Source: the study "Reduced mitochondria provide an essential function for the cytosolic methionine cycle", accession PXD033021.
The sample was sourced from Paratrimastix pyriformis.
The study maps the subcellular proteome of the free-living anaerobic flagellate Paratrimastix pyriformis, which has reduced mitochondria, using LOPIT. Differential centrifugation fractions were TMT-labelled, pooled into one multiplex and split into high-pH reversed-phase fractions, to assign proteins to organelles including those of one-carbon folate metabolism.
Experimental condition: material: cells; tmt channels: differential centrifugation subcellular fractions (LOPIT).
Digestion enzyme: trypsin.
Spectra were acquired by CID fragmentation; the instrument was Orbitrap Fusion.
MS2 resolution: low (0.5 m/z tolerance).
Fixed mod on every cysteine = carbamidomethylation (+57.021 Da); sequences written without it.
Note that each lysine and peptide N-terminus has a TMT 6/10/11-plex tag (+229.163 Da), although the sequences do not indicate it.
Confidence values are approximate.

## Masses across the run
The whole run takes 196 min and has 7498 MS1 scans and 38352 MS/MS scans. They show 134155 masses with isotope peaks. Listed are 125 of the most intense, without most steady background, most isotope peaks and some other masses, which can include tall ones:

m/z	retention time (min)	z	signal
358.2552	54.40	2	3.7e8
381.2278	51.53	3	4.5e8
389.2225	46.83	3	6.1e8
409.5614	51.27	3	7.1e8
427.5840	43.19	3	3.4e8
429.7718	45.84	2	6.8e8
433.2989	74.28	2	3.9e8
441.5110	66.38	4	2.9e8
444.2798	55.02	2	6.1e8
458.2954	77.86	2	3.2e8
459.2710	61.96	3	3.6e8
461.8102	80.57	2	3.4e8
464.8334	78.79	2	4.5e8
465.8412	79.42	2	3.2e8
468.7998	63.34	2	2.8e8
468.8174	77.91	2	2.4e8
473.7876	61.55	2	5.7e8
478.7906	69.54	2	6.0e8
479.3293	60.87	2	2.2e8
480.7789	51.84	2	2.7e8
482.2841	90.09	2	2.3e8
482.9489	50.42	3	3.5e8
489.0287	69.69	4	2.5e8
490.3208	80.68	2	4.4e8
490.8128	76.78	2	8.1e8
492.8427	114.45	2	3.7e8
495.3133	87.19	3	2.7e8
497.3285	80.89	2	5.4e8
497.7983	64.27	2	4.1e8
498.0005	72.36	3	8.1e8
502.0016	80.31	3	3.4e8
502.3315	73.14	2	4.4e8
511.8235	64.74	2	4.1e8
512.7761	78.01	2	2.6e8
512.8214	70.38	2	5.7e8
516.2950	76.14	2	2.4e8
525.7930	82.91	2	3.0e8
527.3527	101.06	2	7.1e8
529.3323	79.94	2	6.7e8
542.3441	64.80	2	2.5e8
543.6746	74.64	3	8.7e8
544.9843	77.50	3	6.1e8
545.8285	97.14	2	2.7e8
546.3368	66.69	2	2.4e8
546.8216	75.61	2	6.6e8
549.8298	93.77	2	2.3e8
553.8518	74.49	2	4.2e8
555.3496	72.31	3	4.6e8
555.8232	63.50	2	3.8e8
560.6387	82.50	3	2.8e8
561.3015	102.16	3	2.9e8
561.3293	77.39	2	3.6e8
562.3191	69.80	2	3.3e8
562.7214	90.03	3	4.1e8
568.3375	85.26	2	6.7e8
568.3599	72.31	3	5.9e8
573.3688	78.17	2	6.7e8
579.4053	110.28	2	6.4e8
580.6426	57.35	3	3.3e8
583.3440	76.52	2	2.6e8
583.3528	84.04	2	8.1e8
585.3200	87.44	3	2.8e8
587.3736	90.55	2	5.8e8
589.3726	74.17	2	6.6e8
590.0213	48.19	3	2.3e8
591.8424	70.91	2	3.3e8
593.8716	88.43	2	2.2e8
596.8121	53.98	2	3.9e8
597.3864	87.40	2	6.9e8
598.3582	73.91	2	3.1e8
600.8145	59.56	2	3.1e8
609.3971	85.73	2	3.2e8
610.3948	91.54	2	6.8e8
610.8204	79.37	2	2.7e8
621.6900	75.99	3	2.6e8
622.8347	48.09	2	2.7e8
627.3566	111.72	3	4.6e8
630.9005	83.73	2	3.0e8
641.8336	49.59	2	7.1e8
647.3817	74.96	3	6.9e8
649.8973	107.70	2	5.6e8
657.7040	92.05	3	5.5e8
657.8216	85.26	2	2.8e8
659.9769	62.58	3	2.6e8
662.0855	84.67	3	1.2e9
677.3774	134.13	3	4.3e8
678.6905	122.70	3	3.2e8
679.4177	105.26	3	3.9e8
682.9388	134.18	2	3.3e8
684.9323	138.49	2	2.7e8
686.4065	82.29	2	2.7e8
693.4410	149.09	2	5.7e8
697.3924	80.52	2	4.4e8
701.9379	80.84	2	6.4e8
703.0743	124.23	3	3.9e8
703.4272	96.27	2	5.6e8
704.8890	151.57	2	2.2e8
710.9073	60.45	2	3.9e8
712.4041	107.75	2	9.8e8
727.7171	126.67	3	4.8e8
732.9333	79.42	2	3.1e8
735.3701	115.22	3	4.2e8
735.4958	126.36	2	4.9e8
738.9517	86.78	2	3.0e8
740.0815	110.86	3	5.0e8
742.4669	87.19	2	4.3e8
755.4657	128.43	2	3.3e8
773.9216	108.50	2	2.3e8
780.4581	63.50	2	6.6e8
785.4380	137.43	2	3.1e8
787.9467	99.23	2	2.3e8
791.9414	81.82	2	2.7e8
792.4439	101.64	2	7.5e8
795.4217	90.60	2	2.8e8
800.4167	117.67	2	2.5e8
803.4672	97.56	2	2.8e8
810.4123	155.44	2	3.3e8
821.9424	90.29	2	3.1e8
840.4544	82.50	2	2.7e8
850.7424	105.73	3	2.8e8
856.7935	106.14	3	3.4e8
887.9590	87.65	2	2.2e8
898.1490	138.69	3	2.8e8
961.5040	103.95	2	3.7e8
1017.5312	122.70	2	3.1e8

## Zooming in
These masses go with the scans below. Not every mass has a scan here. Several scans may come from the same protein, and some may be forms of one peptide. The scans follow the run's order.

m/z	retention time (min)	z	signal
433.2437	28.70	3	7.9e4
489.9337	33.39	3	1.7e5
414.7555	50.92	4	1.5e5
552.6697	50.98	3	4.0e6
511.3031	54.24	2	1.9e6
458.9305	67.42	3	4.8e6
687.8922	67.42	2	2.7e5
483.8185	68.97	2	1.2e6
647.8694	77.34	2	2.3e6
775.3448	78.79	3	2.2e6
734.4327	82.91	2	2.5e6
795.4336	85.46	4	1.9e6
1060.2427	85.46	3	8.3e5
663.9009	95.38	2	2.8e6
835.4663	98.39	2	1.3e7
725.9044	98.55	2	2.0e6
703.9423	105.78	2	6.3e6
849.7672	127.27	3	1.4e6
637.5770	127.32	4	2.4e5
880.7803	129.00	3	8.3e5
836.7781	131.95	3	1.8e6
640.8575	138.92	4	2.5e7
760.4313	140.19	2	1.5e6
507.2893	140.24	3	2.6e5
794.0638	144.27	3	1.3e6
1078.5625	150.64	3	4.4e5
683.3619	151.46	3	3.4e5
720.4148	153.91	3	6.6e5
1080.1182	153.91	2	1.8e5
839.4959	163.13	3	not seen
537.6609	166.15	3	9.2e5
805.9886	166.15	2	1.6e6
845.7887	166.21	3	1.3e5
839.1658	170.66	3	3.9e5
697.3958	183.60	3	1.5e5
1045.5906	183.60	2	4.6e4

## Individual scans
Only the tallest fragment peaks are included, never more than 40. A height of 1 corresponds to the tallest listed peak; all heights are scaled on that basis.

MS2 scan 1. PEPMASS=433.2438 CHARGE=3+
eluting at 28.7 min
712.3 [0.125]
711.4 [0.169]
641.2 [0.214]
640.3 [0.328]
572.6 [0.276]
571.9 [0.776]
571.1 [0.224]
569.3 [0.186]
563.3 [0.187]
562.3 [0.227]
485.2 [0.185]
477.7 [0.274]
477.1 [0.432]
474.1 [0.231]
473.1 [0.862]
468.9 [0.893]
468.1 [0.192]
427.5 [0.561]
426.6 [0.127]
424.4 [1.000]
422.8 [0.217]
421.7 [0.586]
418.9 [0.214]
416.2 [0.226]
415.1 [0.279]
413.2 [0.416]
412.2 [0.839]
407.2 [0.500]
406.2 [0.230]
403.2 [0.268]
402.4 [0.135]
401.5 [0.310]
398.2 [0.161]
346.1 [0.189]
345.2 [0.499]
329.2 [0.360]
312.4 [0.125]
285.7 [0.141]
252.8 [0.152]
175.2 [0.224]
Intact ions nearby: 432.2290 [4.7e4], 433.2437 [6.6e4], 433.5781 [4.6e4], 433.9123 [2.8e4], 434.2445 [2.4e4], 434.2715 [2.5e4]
Annotated peaks: 175.2 = y1 +R, 329.2 = y3 +PG, 485.2 = y4 +R, 477.7 = y9++, 345.2 = b1 +D, 473.1 = b2 +Q, 407.2 = b6++, 562.3 = b9++ +RPG, 398.2 = b6-H2O++, 427.5 = precursor-H2O+++, 474.1 = b2 13C
Plausible peptides:
1) DQPAATRPGR | 0.99
Source protein: Auxin transport protein BIG (PAPYR_8637, A0ABQ8UET3)

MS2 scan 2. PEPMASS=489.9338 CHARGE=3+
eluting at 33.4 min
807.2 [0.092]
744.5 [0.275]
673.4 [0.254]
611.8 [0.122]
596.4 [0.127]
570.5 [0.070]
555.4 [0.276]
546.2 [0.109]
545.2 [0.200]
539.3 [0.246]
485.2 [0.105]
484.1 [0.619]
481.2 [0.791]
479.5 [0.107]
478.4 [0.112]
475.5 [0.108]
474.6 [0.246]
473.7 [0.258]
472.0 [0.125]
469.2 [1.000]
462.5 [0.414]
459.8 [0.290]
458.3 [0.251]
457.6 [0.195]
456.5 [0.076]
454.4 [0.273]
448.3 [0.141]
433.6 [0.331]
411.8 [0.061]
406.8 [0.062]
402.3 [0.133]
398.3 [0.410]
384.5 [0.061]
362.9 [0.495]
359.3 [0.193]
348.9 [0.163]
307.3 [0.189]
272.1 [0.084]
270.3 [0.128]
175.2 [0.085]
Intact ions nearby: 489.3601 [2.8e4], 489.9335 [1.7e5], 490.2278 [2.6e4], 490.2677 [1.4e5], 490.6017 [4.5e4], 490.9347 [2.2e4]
Annotated peaks: 175.2 = y1 +R, 359.3 = y3 +LA, 545.2 = y5 +AD, 673.4 = y6 +Q, 744.5 = y7 +A, 402.3 = b2 +TA, 539.3 = b3 +H, 270.3 = b3++, 596.4 = b4 +G, 362.9 = b5++ +Q, 398.3 = b6++ +A, 462.5 = b7++ +Q, 555.4 = b9++ +AD, 611.8 = b10++ +L, 484.1 = precursor-H2O+++
Plausible peptides:
1) TAHGQAQADLAR | 0.99
Source protein: Uncharacterized protein (PAPYR_4481, A0ABQ8UN54)

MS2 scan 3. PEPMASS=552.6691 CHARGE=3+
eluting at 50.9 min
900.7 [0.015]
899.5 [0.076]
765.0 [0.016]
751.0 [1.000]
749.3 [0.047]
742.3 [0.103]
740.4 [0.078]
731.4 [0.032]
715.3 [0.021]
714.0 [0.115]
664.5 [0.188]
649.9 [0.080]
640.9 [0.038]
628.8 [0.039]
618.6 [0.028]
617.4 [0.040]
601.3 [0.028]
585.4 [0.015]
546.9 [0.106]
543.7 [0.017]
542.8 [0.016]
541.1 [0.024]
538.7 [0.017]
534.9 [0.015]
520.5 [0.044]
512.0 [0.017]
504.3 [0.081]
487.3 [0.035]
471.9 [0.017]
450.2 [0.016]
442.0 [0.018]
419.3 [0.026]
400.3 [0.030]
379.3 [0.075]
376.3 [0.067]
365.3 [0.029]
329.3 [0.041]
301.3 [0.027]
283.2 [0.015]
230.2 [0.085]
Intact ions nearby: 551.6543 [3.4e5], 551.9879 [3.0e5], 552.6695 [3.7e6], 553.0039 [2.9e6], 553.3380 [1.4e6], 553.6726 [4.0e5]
Annotated peaks: 376.3 = y1 +K, 504.3 = y2 +Q, 617.4 = y3 +L, 731.4 = y4 +N, 899.5 = y6 +PA, 628.8 = y9++ +SNR, 664.5 = y10++ +A, 329.3 = b1 +V, 400.3 = b2 +A, 601.3 = b4 +SN, 379.3 = b5++ +R, 520.5 = b8++ +PAN, 640.9 = b10++ +LQ, 740.4 = b5-NH3, 546.9 = precursor-H2O+++
Plausible peptides:
1) VASNRPANLQK | 0.99
Source protein: Auxin transport protein BIG (PAPYR_8637, A0ABQ8UET3)

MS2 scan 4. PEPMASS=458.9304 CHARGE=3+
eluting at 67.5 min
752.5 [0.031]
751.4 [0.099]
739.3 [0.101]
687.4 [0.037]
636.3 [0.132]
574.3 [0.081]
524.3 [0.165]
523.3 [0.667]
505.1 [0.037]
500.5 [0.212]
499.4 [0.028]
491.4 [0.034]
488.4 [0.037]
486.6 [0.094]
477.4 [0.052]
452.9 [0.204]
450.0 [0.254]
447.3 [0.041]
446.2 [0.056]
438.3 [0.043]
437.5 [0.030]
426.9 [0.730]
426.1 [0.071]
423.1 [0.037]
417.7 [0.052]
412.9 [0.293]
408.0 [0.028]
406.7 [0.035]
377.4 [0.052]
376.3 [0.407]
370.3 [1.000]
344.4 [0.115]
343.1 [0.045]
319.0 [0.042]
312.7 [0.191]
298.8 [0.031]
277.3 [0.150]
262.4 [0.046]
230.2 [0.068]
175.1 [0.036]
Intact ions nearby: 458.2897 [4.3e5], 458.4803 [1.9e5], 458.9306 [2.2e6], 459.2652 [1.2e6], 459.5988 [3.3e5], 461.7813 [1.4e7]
Annotated peaks: 523.3 = y2 +FK, 636.3 = y3 +L, 751.4 = y4 +D, 438.3 = b2 +AH, 277.3 = b3++ +D, 312.7 = b4++ +A, 739.3 = b5 +D, 370.3 = b5++, 426.9 = b6++ +L, 500.5 = b7++ +F, 376.3 = y1 or y4++, 452.9 = precursor-H2O+++, 524.3 = y2 13C, 752.5 = y4 13C
Plausible peptides:
1) AHDADLFK | 0.99
Source protein: Auxin transport protein BIG (PAPYR_8637, A0ABQ8UET3)

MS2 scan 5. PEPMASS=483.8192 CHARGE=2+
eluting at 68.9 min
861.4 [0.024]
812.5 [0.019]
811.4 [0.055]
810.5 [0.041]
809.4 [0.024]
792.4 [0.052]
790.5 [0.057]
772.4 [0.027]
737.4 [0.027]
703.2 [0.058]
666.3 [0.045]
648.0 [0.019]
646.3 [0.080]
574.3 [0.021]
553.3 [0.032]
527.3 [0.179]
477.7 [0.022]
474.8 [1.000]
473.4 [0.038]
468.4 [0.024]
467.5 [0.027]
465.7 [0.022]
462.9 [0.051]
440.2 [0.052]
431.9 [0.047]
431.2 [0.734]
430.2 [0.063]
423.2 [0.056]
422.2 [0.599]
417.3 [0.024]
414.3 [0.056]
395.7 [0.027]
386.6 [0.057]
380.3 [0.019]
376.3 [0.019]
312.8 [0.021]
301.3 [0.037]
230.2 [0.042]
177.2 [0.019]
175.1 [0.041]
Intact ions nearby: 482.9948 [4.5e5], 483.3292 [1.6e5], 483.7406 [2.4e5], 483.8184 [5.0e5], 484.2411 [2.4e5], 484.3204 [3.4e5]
Annotated peaks: 175.1 = y1 +R, 440.2 = y4 +PPA, 553.3 = y5 +L, 666.3 = y6 +L, 301.3 = b1 +A, 414.3 = b2 +L, 527.3 = b3 +L, 792.4 = b6 +PPA, 474.8 = precursor-H2O++
Plausible peptides:
1) ALLPPAR | 0.30
2) AILPPAR | 0.30
Source protein: Uncharacterized protein (PAPYR_4481, A0ABQ8UN54), if the peptide is right

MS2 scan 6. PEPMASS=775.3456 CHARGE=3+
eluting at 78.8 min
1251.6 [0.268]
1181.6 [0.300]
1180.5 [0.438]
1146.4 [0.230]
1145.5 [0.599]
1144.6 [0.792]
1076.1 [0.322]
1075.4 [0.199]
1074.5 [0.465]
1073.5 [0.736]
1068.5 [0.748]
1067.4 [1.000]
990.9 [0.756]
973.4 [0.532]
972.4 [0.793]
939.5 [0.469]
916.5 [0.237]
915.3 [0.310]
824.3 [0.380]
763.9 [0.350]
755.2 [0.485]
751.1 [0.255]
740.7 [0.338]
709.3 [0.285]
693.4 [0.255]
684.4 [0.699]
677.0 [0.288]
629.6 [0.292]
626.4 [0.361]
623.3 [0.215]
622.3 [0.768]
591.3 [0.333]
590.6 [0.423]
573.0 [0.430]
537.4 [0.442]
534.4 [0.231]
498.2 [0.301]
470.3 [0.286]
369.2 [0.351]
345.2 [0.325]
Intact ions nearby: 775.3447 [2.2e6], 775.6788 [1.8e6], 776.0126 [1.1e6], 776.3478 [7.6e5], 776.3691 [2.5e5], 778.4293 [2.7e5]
Annotated peaks: none made
Plausible peptides: unknown

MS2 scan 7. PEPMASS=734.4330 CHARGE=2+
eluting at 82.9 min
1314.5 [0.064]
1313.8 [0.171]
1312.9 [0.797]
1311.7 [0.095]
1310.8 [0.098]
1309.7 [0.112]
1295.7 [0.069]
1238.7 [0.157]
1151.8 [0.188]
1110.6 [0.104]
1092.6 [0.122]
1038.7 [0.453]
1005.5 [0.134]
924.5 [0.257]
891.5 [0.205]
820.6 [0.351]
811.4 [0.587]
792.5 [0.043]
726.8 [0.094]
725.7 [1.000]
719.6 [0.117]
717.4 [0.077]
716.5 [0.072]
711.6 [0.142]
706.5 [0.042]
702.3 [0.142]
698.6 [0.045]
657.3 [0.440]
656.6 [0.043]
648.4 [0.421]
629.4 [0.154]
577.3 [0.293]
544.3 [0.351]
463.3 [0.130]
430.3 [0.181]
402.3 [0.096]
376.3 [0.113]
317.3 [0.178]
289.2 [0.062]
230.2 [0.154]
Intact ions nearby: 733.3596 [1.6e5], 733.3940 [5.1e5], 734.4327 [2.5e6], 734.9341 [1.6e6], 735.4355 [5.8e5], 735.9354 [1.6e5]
Annotated peaks: 376.3 = y1 +K, 463.3 = y2 +S, 577.3 = y3 +N, 648.4 = y4 +A, 811.4 = y5 +Y, 924.5 = y6 +L, 1038.7 = y7 +N, 1151.8 = y8 +I, 317.3 = b1 +S, 430.3 = b2 +I, 544.3 = b3 +N, 657.3 = b4 +L, 820.6 = b5 +Y, 891.5 = b6 +A, 1005.5 = b7 +N, 1092.6 = b8 +S, 289.2 = a1, 402.3 = a2, 629.4 = a4, 792.5 = a5, 725.7 = precursor-H2O++
Plausible peptides:
1) SINLYANSK | 0.99
Source protein: Auxin transport protein BIG (PAPYR_8637, A0ABQ8UET3)

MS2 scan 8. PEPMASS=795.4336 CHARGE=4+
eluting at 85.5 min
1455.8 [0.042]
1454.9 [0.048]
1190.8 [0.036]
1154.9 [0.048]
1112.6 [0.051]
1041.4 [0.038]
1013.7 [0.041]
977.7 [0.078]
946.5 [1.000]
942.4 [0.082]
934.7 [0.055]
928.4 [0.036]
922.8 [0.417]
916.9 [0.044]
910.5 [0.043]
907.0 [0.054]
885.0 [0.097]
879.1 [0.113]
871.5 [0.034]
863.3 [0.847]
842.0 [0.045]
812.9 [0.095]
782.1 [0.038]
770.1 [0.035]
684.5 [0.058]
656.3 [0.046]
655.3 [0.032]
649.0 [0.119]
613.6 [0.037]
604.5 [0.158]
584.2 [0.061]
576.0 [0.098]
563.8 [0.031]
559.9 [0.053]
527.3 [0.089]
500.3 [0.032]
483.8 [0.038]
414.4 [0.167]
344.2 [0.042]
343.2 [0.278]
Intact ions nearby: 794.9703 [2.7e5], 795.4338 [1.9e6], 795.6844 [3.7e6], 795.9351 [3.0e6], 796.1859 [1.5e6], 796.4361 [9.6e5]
Annotated peaks: 343.2 = y3 +PAR, 414.4 = y4 +A, 527.3 = y5 +L, 656.3 = y6 +E, 871.5 = y9 +AGS, 500.3 = y11++ +GA, 1454.9 = y16, 977.7 = y19++ +AAK, 584.2 = b4, 649.0 = b12++, 863.3 = b14++ +AK, 942.4 = y10 or y18++, 1455.8 = y16 13C
Plausible peptides:
1) VSPAPVEGSTAAAKPTGAEGAAGSELAPAR | 0.90
Source protein: Auxin transport protein BIG (PAPYR_8637, A0ABQ8UET3)

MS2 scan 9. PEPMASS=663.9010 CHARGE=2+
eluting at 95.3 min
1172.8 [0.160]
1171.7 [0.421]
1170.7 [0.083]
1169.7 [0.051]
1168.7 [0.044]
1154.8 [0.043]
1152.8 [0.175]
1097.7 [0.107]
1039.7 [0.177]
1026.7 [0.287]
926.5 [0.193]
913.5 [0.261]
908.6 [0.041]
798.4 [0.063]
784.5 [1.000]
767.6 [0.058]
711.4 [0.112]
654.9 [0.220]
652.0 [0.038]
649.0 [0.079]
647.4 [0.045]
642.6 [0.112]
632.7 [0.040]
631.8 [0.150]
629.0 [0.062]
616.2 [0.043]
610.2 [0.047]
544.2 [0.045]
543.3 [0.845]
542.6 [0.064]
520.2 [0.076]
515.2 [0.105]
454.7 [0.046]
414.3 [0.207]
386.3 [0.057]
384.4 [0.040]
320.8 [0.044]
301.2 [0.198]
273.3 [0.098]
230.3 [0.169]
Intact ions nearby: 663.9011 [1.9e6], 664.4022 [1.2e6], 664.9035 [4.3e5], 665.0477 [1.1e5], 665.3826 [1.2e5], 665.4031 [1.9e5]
Annotated peaks: 784.5 = y7, 913.5 = y8 +E, 1026.7 = y9 +L, 301.2 = b1 +A, 414.3 = b2 +L, 543.3 = b3 +E, 711.4 = b5 +PA, 798.4 = b6 +S, 926.5 = b7 +Q, 1039.7 = b8 +L, 1152.8 = b9 +L, 767.6 = y7-NH3, 908.6 = b7-H2O, 273.3 = a1, 386.3 = a2, 515.2 = a3, 654.9 = precursor-H2O++, 544.2 = b3 13C
Plausible peptides:
1) ALEPASQLLR | 0.99
Source protein: Auxin transport protein BIG (PAPYR_8637, A0ABQ8UET3)

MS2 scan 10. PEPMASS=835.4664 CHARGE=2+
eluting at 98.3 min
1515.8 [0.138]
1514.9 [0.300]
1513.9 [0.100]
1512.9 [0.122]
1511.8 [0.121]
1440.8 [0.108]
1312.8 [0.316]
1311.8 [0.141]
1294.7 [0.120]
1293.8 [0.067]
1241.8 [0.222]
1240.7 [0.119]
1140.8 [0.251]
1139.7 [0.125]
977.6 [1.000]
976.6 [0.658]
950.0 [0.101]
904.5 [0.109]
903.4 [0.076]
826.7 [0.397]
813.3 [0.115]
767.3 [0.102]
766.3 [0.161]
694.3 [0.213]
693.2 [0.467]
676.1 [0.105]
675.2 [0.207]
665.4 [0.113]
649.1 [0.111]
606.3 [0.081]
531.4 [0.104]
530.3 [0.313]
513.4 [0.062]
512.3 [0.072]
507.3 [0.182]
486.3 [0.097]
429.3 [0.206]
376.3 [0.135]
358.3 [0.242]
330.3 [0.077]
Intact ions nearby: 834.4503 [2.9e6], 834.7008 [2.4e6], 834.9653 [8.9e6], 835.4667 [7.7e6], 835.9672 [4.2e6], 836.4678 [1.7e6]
Annotated peaks: none made
Plausible peptides: unassigned

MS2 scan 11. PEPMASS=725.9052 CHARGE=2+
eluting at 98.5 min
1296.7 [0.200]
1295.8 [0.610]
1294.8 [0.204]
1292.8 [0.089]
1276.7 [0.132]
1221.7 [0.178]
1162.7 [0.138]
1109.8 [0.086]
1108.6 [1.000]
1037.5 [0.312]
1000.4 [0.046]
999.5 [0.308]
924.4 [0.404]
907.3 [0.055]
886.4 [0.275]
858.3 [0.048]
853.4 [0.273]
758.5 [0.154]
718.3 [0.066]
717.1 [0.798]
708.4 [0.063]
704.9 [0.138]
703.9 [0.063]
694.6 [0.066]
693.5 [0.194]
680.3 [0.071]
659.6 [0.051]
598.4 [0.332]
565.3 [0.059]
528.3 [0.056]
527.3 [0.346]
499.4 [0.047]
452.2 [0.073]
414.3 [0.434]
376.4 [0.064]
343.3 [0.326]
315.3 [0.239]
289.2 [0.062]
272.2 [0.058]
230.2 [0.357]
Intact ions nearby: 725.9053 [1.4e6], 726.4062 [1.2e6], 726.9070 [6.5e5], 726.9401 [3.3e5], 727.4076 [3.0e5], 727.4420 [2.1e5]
Annotated peaks: 289.2 = y2 +NR, 452.2 = y3 +Y, 565.3 = y4 +L, 693.5 = y5 +Q, 853.4 = y6 +C, 924.4 = y7 +A, 1037.5 = y8 +L, 1108.6 = y9 +A, 343.3 = b1 +I, 414.3 = b2 +A, 527.3 = b3 +L, 598.4 = b4 +A, 758.5 = b5 +C, 886.4 = b6 +Q, 999.5 = b7 +L, 1162.7 = b8 +Y, 1276.7 = b9 +N, 272.2 = y2-NH3, 907.3 = y7-NH3, 315.3 = a1, 499.4 = a3, 717.1 = precursor-H2O++, 528.3 = b3 13C, 694.6 = y5 13C, 1000.4 = b7 13C
Plausible peptides:
1) IALACQLYNR | 0.99
Source protein: Auxin transport protein BIG (PAPYR_8637, A0ABQ8UET3)

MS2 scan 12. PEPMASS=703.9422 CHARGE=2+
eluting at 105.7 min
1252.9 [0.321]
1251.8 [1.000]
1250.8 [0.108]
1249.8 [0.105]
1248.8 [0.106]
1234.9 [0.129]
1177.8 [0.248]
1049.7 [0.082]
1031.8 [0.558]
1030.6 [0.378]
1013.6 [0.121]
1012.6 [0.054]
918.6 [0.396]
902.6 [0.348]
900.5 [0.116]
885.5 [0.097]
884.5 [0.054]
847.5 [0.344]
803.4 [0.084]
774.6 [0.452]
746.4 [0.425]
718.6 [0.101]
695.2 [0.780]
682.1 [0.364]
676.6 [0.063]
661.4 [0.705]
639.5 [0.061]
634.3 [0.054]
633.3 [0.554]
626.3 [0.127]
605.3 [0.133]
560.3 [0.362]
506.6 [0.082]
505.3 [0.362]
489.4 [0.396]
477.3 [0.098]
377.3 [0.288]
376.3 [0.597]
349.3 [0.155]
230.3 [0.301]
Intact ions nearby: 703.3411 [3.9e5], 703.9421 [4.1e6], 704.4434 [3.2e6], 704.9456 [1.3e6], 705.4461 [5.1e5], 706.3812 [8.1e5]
Annotated peaks: 376.3 = y1 +K, 489.4 = y2 +L, 560.3 = y3 +A, 661.4 = y4 +T, 774.6 = y5 +L, 902.6 = y6 +Q, 1030.6 = y7 +Q, 505.3 = b2 +FQ, 633.3 = b3 +Q, 746.4 = b4 +L, 847.5 = b5 +T, 918.6 = b6 +A, 884.5 = y6-H2O, 885.5 = y6-NH3, 1012.6 = y7-H2O, 900.5 = b6-H2O, 349.3 = a1, 477.3 = a2, 605.3 = a3, 1013.6 = b7-H2O or y7-NH3, 695.2 = precursor-H2O++, 634.3 = b3 13C
Plausible peptides:
1) FQQLTALK | 0.99
Source protein: Auxin transport protein BIG (PAPYR_8637, A0ABQ8UET3)

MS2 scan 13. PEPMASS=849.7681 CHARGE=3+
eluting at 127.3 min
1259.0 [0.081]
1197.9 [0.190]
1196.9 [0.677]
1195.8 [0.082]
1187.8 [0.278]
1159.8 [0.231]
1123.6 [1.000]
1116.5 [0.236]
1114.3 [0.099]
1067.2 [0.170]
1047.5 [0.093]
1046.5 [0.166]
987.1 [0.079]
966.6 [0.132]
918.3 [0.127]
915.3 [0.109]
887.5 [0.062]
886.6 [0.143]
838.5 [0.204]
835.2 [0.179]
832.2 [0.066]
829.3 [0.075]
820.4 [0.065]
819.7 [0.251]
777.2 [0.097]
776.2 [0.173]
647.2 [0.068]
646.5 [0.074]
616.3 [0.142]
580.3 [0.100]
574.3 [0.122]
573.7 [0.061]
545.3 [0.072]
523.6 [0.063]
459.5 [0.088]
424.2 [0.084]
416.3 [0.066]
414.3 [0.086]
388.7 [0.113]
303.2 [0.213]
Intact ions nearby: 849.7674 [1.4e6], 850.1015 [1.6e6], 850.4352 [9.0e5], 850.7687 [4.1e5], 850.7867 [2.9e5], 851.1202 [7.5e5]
Annotated peaks: 303.2 = y2 +QR, 616.3 = y5 +PSE, 573.7 = y9++, 886.6 = y15++, 1116.5 = y19++, 416.3 = b2 +SV, 776.2 = b5 +CAE, 388.7 = b5++, 918.3 = b7 +AA, 1046.5 = b8 +Q, 1159.8 = b9 +L, 580.3 = b9++, 966.6 = b15++, 414.3 = y3-H2O, 915.3 = y7-NH3, 829.3 = b6-H2O, 1114.3 = b18-H2O++, 777.2 = b5 13C, 1047.5 = b8 13C
Plausible peptides:
1) SVCAEAAQLIETLCRPSEQR | 0.99
Source protein: Auxin transport protein BIG (PAPYR_8637, A0ABQ8UET3)

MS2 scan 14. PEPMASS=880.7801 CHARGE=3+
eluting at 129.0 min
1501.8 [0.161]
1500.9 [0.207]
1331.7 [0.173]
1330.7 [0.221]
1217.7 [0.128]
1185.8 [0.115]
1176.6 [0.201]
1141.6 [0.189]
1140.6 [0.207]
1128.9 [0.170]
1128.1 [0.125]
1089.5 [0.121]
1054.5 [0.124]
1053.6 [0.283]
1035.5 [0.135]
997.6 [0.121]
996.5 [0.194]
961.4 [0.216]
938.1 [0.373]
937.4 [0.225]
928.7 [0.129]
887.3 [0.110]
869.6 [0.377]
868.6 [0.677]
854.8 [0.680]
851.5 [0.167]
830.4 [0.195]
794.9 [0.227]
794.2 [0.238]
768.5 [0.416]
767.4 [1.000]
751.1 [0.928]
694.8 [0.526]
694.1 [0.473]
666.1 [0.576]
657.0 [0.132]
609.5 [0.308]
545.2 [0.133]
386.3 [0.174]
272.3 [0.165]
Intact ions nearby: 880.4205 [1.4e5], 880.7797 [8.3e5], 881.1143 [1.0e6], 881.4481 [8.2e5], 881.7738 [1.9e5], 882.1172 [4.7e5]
Annotated peaks: 272.3 = y2 +PR, 386.3 = y3 +N, 767.4 = y7, 868.6 = y8 +T, 996.5 = y10 +GA, 1053.6 = y11 +G, 1140.6 = y12 +S, 830.4 = b5, 961.4 = b6 +M, 1089.5 = b7 +Q, 1217.7 = b8 +Q, 609.5 = b8++, 1330.7 = b9 +L, 666.1 = b9++, 1500.9 = b11 +GI, 751.1 = b11++, 794.2 = b12++ +S, 887.3 = b15++ +GGA, 937.4 = b16++ +T, 1128.1 = b20++, 1035.5 = y11-H2O, 928.7 = b16-H2O++, 851.5 = b14++ or y8-NH3, 768.5 = y7 13C, 869.6 = y8 13C, 997.6 = y10 13C, 1054.5 = y11 13C, 1141.6 = y12 13C, 1331.7 = b9 13C, 1501.8 = b11 13C
Plausible peptides:
1) DEQDLMQQLGISGGATPNGLNPR | 0.99
Source protein: Auxin transport protein BIG (PAPYR_8637, A0ABQ8UET3)

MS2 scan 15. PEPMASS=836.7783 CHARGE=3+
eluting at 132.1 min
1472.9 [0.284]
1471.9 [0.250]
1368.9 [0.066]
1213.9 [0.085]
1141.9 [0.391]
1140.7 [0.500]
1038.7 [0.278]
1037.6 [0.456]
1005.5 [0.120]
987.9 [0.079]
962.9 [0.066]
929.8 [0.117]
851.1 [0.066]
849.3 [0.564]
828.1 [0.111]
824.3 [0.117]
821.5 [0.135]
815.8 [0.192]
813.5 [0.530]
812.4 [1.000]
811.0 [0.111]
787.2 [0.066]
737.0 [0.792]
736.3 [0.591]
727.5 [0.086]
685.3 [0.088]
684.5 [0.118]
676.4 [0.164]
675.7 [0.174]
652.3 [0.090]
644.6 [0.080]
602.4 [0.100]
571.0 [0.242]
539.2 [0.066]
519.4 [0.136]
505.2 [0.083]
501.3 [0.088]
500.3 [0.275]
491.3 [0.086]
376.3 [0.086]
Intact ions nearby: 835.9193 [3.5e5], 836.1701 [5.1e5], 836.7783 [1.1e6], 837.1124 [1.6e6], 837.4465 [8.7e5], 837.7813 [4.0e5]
Annotated peaks: 376.3 = y1 +K, 505.2 = y2 +E, 652.3 = y3 +F, 1140.7 = y7, 571.0 = y7++, 644.6 = y8++ +F, 1471.9 = y10 +PS, 736.3 = y10++, 849.3 = y12++ +PQ, 1005.5 = y15++ +PSQ, 500.3 = b4, 684.5 = b6 +PS, 812.4 = b7 +Q, 1037.6 = b9 +PQ, 519.4 = b9++, 1368.9 = b12 +PSF, 727.5 = y10-H2O++, 602.4 = b11-H2O++, 501.3 = b4 13C, 813.5 = b7 13C, 1038.7 = b9 13C, 1141.9 = y7 13C, 1472.9 = y10 13C
Plausible peptides:
1) GAAAPSQPQPSFPLDYFEK | 0.99
Source protein: Auxin transport protein BIG (PAPYR_8637, A0ABQ8UET3)

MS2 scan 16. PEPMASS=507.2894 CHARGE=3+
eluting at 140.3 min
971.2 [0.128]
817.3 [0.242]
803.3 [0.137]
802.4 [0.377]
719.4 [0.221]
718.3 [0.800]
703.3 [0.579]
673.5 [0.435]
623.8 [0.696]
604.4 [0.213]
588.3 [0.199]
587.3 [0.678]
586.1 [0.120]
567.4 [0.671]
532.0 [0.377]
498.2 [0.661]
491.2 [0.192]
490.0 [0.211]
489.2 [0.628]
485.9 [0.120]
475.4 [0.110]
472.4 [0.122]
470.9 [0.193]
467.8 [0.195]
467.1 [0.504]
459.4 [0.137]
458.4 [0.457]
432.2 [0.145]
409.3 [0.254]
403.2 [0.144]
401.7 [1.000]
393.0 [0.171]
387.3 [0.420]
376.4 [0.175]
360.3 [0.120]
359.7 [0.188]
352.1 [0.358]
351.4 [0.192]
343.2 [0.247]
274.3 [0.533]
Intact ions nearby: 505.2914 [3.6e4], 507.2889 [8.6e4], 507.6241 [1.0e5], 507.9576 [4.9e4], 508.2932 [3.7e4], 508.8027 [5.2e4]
Annotated peaks: 274.3 = y2 +VR, 387.3 = y3 +L, 587.3 = y5 +EA, 718.3 = y6 +M, 359.7 = y6++, 817.3 = y7 +V, 409.3 = y7++, 432.2 = b2 +AM, 604.4 = b4 +AT, 703.3 = b5 +V, 802.4 = b6 +V, 401.7 = b6++, 467.1 = b7++ +M, 532.0 = b8++ +E, 567.4 = b9++ +A, 623.8 = b10++ +L, 673.5 = b11++ +V, 393.0 = b6-H2O++, 475.4 = a3, 458.4 = y4 or b7-H2O++, 588.3 = y5 13C, 719.4 = y6 13C, 803.3 = b6 13C
Plausible peptides:
1) AMATVVMEALVR | 0.99
Source protein: Auxin transport protein BIG (PAPYR_8637, A0ABQ8UET3)

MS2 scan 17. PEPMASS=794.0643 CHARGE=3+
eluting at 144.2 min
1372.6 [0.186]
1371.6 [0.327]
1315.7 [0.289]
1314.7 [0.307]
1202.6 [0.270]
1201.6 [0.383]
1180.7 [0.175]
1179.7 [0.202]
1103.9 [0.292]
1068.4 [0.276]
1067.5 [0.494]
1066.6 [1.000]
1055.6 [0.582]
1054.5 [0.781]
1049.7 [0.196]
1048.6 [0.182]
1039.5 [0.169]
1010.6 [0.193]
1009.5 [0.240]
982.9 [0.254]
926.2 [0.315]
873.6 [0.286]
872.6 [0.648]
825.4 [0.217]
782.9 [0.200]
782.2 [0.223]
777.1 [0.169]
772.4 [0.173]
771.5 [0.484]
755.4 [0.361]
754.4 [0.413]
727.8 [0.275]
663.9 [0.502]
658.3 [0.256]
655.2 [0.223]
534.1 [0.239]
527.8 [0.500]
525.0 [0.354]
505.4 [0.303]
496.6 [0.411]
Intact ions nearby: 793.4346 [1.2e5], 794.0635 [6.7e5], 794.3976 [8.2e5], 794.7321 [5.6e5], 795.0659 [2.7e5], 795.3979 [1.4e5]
Annotated peaks: 771.5 = y6, 872.6 = y7 +T, 1009.5 = y8 +H, 505.4 = y8++, 1066.6 = y9 +G, 534.1 = y9++, 1179.7 = y10 +I, 663.9 = y11++ +F, 754.4 = b4, 825.4 = b5 +A, 1054.5 = b7 +ND, 1201.6 = b8 +F, 1314.7 = b9 +I, 1371.6 = b10 +G, 926.2 = b14++, 982.9 = b15++ +L, 1039.5 = b16++ +L, 1103.9 = b17++ +E, 655.2 = y11-H2O++, 772.4 = y6 13C, 873.6 = y7 13C, 1010.6 = y8 13C, 1055.6 = b7 13C, 1067.5 = y9 13C, 1180.7 = y10 13C, 1202.6 = b8 13C, 1315.7 = b9 13C, 1372.6 = b10 13C
Plausible peptides:
1) CFGCANDFIGHTLQLLER | 0.99
Source protein: Auxin transport protein BIG (PAPYR_8637, A0ABQ8UET3)

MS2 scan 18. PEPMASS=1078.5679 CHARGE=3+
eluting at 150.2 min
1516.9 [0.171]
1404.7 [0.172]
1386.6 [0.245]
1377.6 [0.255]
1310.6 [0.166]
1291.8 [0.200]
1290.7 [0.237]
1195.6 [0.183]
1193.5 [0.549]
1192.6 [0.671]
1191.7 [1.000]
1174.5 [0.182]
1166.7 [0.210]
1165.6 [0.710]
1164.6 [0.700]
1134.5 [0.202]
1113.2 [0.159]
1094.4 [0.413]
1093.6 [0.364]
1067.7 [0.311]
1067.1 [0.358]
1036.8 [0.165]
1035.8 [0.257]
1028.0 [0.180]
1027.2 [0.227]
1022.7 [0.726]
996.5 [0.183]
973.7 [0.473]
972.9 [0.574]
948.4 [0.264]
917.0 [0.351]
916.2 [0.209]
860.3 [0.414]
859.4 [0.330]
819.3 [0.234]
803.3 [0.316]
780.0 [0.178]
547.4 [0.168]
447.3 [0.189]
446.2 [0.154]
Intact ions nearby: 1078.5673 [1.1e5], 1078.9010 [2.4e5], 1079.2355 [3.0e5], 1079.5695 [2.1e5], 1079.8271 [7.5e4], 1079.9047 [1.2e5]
Annotated peaks: 446.2 = y4, 547.4 = y5 +T, 819.3 = y8 +NGT, 948.4 = y9 +E, 1134.5 = y10 +W, 1191.7 = y11 +G, 1290.7 = y12 +V, 1516.9 = y14 +LL, 1035.8 = y19++, 1093.6 = b8, 1164.6 = b9 +A, 859.4 = b14++, 916.2 = b15++ +L, 972.9 = b16++ +L, 1174.5 = y11-NH3, 1192.6 = y11 13C, 1291.8 = y12 13C
Plausible peptides:
1) CPGTALTYAPSQQLLLVGWENGTTSALR | 0.90
Source protein: Auxin transport protein BIG (PAPYR_8637, A0ABQ8UET3)

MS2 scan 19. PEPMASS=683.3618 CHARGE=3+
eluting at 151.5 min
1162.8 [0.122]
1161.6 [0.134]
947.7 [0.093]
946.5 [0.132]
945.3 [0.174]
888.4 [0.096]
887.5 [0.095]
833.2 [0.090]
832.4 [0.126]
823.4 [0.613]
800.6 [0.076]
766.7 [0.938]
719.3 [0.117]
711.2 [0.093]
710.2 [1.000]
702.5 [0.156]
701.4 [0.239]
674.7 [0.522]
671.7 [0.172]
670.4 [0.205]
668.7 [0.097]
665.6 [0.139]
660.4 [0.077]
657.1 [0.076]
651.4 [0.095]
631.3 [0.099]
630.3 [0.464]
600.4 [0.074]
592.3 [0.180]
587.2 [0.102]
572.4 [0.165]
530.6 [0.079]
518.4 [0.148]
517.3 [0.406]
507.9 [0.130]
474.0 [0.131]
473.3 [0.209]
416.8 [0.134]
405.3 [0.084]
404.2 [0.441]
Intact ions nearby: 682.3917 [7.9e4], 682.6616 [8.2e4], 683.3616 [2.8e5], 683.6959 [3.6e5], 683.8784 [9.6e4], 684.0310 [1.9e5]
Annotated peaks: 404.2 = y3 +NDR, 517.3 = y4 +L, 630.3 = y5 +L, 701.4 = y6 +A, 887.5 = y7 +W, 719.3 = b4, 832.4 = b5 +L, 416.8 = b5++, 1161.6 = b8 +LSE, 674.7 = b9++ +W, 710.2 = b10++ +A, 766.7 = b11++ +L, 823.4 = b12++ +L, 657.1 = y11-NH3++, 507.9 = b7-H2O++, 572.4 = b8-H2O++, 665.6 = y11++ or b9-H2O++, 405.3 = y3 13C, 518.4 = y4 13C, 631.3 = y5 13C, 1162.8 = b8 13C
Plausible peptides:
1) TEMQLLSEWALLNDR | 0.99
Source protein: Auxin transport protein BIG (PAPYR_8637, A0ABQ8UET3)

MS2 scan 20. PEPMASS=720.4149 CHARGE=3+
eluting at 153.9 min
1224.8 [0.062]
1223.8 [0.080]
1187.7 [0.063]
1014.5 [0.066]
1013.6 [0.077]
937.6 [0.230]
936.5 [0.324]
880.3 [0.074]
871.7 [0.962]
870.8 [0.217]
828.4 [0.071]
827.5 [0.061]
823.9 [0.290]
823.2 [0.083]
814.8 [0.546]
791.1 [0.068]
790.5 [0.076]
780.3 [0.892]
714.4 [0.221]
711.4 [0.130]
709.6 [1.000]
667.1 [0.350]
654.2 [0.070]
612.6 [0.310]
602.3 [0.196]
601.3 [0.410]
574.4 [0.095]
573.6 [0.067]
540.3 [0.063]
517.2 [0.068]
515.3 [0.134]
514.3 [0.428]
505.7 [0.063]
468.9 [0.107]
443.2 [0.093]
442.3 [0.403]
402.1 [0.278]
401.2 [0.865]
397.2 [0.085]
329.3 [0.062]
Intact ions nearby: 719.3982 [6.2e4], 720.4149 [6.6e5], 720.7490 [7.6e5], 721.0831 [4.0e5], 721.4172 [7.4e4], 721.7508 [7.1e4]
Annotated peaks: 401.2 = y3 +PER, 514.3 = y4 +I, 601.3 = y5 +S, 714.4 = y6 +L, 827.5 = y7 +L, 1013.6 = y9 +GE, 1223.8 = y11 +PL, 612.6 = y11++, 329.3 = b1 +V, 442.3 = b2 +L, 711.4 = b5 +PN(+0.98)G, 936.5 = b7 +PQ, 468.9 = b7++, 667.1 = b11++, 780.3 = b13++ +LL, 823.9 = b14++ +S, 880.3 = b15++ +I, 790.5 = b6-H2O, 402.1 = y3 13C, 443.2 = b2 13C, 515.3 = y4 13C, 937.6 = b7 13C, 1224.8 = y11 13C
Plausible peptides:
1) VLPN(+0.98)GPQPLGELLSIPER | 0.90
Source protein: Auxin transport protein BIG (PAPYR_8637, A0ABQ8UET3)

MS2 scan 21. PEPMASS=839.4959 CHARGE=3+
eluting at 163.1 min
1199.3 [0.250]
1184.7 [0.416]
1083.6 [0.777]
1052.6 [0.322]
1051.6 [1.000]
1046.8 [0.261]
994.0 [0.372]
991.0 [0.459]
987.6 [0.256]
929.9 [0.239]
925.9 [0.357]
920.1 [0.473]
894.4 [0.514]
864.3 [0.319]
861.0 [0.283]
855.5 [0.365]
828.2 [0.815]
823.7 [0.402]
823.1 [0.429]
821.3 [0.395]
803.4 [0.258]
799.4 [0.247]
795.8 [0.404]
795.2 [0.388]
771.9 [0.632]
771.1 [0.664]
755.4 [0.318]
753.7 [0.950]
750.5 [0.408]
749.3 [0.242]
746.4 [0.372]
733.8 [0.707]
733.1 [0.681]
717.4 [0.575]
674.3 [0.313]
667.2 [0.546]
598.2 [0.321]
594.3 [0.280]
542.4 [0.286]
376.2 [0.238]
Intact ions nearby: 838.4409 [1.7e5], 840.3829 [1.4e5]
Annotated peaks: 674.3 = y6, 1083.6 = y10, 1184.7 = y11 +T, 733.8 = y14++ +PAI, 1051.6 = b9, 667.2 = b12++ +PAI, 717.4 = b13++ +T, 542.4 = y5-NH3 or y10++, 1052.6 = b9 13C
Plausible peptides:
1) LAALPDLGAPAITPAQLN(+0.98)ALLSR | 0.45
2) LAALPDLGAPAITPAQ(+0.98)LNALLSR | 0.05
Source protein: Auxin transport protein BIG (PAPYR_8637, A0ABQ8UET3), if the peptide is right

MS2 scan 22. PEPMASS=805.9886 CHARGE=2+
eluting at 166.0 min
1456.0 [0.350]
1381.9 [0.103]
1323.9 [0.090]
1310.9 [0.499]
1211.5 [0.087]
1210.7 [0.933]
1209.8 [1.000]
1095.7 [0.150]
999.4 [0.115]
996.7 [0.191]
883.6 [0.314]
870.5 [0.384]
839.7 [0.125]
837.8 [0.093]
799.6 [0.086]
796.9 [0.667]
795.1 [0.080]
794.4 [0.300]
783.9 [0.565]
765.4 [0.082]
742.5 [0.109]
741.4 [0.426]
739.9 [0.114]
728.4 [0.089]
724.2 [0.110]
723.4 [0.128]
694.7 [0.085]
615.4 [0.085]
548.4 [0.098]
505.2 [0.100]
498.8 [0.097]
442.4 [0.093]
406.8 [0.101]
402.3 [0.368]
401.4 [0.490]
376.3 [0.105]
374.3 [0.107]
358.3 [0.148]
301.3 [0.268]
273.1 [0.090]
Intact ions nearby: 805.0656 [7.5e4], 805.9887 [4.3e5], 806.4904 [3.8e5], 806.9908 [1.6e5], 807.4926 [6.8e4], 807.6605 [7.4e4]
Annotated peaks: 401.4 = y3 +LLR, 615.4 = y5 +VD, 728.4 = y6 +L, 799.6 = y7 +A, 870.5 = y8 +A, 1209.8 = y11 +PLE, 1310.9 = y12 +T, 301.3 = b1 +A, 741.4 = b5, 883.6 = b7 +AA, 996.7 = b8 +L, 1095.7 = b9 +V, 1323.9 = b11 +DL, 723.4 = b5-H2O, 273.1 = a1, 374.3 = a2, 796.9 = precursor-H2O++, 742.5 = b5 13C
Plausible peptides:
1) ATPLEAALVDLLR | 0.99
Source protein: Auxin transport protein BIG (PAPYR_8637, A0ABQ8UET3)

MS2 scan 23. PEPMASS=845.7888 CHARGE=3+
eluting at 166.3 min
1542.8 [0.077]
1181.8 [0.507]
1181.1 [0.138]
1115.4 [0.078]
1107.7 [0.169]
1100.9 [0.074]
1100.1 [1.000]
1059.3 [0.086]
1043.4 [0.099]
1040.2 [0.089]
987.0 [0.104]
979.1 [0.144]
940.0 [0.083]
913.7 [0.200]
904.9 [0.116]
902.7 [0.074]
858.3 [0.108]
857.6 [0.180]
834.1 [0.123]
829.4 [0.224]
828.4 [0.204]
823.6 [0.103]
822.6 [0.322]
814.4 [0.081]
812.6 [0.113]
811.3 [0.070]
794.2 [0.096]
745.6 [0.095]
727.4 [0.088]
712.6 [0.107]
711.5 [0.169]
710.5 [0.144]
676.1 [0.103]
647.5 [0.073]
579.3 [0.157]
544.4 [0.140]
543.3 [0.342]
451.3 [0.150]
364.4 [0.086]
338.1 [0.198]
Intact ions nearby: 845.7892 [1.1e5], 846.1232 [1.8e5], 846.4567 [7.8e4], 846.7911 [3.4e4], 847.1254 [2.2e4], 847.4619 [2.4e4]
Annotated peaks: 338.1 = y2 +YR, 451.3 = y3 +L, 579.3 = y4 +Q, 710.5 = y5 +M, 857.6 = y6 +F, 904.9 = y16++, 543.3 = b3 +SLL, 727.4 = b5 +PS, 364.4 = b5++, 1107.7 = b9, 647.5 = b11++ +GE, 676.1 = b12++ +G, 711.5 = b13++ +A, 913.7 = b16++ +QEF, 979.1 = b17++ +M, 1043.4 = b18++ +Q, 1100.1 = b19++ +L, 1181.1 = b20++ +Y, 822.6 = b6-H2O, 812.6 = a6, 544.4 = b3 13C, 823.6 = b6-H2O 13C
Plausible peptides:
1) SLLPSLPAVGEGAQEFMQLYR | 0.90
Source protein: Auxin transport protein BIG (PAPYR_8637, A0ABQ8UET3)

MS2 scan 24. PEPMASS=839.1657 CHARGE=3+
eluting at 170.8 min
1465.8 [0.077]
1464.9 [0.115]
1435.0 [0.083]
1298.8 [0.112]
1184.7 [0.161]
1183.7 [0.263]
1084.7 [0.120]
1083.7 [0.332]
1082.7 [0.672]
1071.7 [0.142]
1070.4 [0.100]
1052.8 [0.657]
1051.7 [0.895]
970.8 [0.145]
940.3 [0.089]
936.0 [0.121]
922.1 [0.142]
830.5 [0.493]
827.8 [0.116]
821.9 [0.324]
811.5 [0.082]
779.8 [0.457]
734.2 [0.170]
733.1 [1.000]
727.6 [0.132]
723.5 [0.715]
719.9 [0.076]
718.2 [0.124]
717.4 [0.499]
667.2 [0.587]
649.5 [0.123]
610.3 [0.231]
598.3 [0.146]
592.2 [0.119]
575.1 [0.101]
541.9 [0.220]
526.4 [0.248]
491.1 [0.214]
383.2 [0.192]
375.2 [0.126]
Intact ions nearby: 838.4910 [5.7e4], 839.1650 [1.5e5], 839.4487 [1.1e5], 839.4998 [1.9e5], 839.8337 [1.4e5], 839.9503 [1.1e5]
Annotated peaks: 375.2 = y3 +LSR, 1082.7 = y10, 541.9 = y10++, 1183.7 = y11 +T, 592.2 = y11++, 1464.9 = y14 +PAI, 733.1 = y14++, 598.3 = b4, 491.1 = b8++, 526.4 = b9++ +A, 575.1 = b10++ +P, 610.3 = b11++ +A, 667.2 = b12++ +I, 717.4 = b13++ +T, 922.1 = b17++, 1051.7 = b9 or y21++, 1083.7 = y10 13C, 1184.7 = y11 13C, 1465.8 = y14 13C
Plausible peptides:
1) LAALPDLGAPAITPAQLNALLSR | 0.60
Source protein: Auxin transport protein BIG (PAPYR_8637, A0ABQ8UET3), if the peptide is right

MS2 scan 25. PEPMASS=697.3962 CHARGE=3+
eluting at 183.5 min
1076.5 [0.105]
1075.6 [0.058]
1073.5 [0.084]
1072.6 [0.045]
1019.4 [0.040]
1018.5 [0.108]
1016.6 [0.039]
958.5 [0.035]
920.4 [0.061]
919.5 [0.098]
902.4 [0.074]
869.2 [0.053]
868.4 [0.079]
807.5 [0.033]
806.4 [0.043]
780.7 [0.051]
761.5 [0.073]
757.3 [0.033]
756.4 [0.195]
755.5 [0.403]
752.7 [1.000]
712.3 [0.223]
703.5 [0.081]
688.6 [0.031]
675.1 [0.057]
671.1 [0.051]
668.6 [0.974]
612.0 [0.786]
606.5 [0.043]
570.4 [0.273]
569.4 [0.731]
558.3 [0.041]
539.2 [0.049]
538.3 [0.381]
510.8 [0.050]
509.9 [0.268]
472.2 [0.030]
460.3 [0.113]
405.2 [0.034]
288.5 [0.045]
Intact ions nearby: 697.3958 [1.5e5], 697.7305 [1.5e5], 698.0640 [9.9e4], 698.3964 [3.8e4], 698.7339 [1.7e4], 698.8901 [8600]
Annotated peaks: 569.4 = y5, 755.5 = y7 +SV, 868.4 = y8 +L, 1072.6 = y10 +GF, 806.4 = b5, 919.5 = b6 +L, 460.3 = b6++, 1018.5 = b7 +V, 509.9 = b7++, 1075.6 = b8 +G, 538.3 = b8++, 612.0 = b9++ +F, 712.3 = b11++ +LS, 761.5 = b12++ +V, 958.5 = b16++, 752.7 = b12-H2O++, 668.6 = b10++ or y6, 570.4 = y5 13C, 756.4 = y7 13C, 869.2 = y8 13C, 920.4 = b6 13C, 1019.4 = b7 13C
Plausible peptides:
1) ACVDMLVGFLSVPAILR | 0.99
Source protein: Auxin transport protein BIG (PAPYR_8637, A0ABQ8UET3)

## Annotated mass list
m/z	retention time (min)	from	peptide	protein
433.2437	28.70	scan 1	DQPAATRPGR	Auxin transport protein BIG (A0ABQ8UET3)
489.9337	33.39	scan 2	TAHGQAQADLAR	Uncharacterized protein (A0ABQ8UN54)
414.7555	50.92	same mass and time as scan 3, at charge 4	VASNRPANLQK	Auxin transport protein BIG (A0ABQ8UET3)
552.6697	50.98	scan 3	VASNRPANLQK	Auxin transport protein BIG (A0ABQ8UET3)
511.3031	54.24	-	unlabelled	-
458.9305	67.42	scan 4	AHDADLFK	Auxin transport protein BIG (A0ABQ8UET3)
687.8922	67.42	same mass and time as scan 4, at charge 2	AHDADLFK	Auxin transport protein BIG (A0ABQ8UET3)
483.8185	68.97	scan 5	ALLPPAR (only a guess)	Uncharacterized protein (A0ABQ8UN54), if the peptide is right
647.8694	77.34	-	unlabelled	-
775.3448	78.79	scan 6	unlabelled	-
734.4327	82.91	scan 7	SINLYANSK	Auxin transport protein BIG (A0ABQ8UET3)
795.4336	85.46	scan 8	VSPAPVEGSTAAAKPTGAEGAAGSELAPAR	Auxin transport protein BIG (A0ABQ8UET3)
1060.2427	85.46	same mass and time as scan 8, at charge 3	VSPAPVEGSTAAAKPTGAEGAAGSELAPAR	Auxin transport protein BIG (A0ABQ8UET3)
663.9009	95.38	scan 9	ALEPASQLLR	Auxin transport protein BIG (A0ABQ8UET3)
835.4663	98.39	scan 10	unlabelled	-
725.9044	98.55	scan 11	IALACQLYNR	Auxin transport protein BIG (A0ABQ8UET3)
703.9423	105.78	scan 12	FQQLTALK	Auxin transport protein BIG (A0ABQ8UET3)
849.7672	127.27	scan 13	SVCAEAAQLIETLCRPSEQR	Auxin transport protein BIG (A0ABQ8UET3)
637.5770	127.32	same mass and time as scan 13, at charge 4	SVCAEAAQLIETLCRPSEQR	Auxin transport protein BIG (A0ABQ8UET3)
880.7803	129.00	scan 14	DEQDLMQQLGISGGATPNGLNPR	Auxin transport protein BIG (A0ABQ8UET3)
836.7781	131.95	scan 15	GAAAPSQPQPSFPLDYFEK	Auxin transport protein BIG (A0ABQ8UET3)
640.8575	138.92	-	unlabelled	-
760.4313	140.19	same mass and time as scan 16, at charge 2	AMATVVMEALVR	Auxin transport protein BIG (A0ABQ8UET3)
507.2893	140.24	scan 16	AMATVVMEALVR	Auxin transport protein BIG (A0ABQ8UET3)
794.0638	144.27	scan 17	CFGCANDFIGHTLQLLER	Auxin transport protein BIG (A0ABQ8UET3)
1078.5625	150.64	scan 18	CPGTALTYAPSQQLLLVGWENGTTSALR	Auxin transport protein BIG (A0ABQ8UET3)
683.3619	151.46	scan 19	TEMQLLSEWALLNDR	Auxin transport protein BIG (A0ABQ8UET3)
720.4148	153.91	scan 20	VLPN(+0.98)GPQPLGELLSIPER	Auxin transport protein BIG (A0ABQ8UET3)
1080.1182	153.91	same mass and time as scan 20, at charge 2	VLPN(+0.98)GPQPLGELLSIPER	Auxin transport protein BIG (A0ABQ8UET3)
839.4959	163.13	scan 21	LAALPDLGAPAITPAQLN(+0.98)ALLSR (only a guess)	Auxin transport protein BIG (A0ABQ8UET3), if the peptide is right
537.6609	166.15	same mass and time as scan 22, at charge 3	ATPLEAALVDLLR	Auxin transport protein BIG (A0ABQ8UET3)
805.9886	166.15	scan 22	ATPLEAALVDLLR	Auxin transport protein BIG (A0ABQ8UET3)
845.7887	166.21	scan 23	SLLPSLPAVGEGAQEFMQLYR	Auxin transport protein BIG (A0ABQ8UET3)
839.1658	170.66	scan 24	LAALPDLGAPAITPAQLNALLSR (uncertain)	Auxin transport protein BIG (A0ABQ8UET3), if the peptide is right
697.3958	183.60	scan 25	ACVDMLVGFLSVPAILR	Auxin transport protein BIG (A0ABQ8UET3)
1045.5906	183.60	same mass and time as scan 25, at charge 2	ACVDMLVGFLSVPAILR	Auxin transport protein BIG (A0ABQ8UET3)

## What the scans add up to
- Scans 1, 3, 4, 7, 8, 9, 11, 12, 13, 14, 15, 16, 17, 18, 19, 20, 22, 23 and 25: 19 peptides of Auxin transport protein BIG (PAPYR_8637, A0ABQ8UET3). These scans cover residues 96-105, 350-367, 373-400, 506-535, 610-628, 793-805, 927-937, 1003-1012, 1254-1265, 1451-1458, 1846-1854, 1995-2002, 2020-2052, 2102-2119, 2199-2213, 2427-2446, 2456-2476 and 2527-2543 of its 2710 residues. Scans 21 and 24 may belong here too.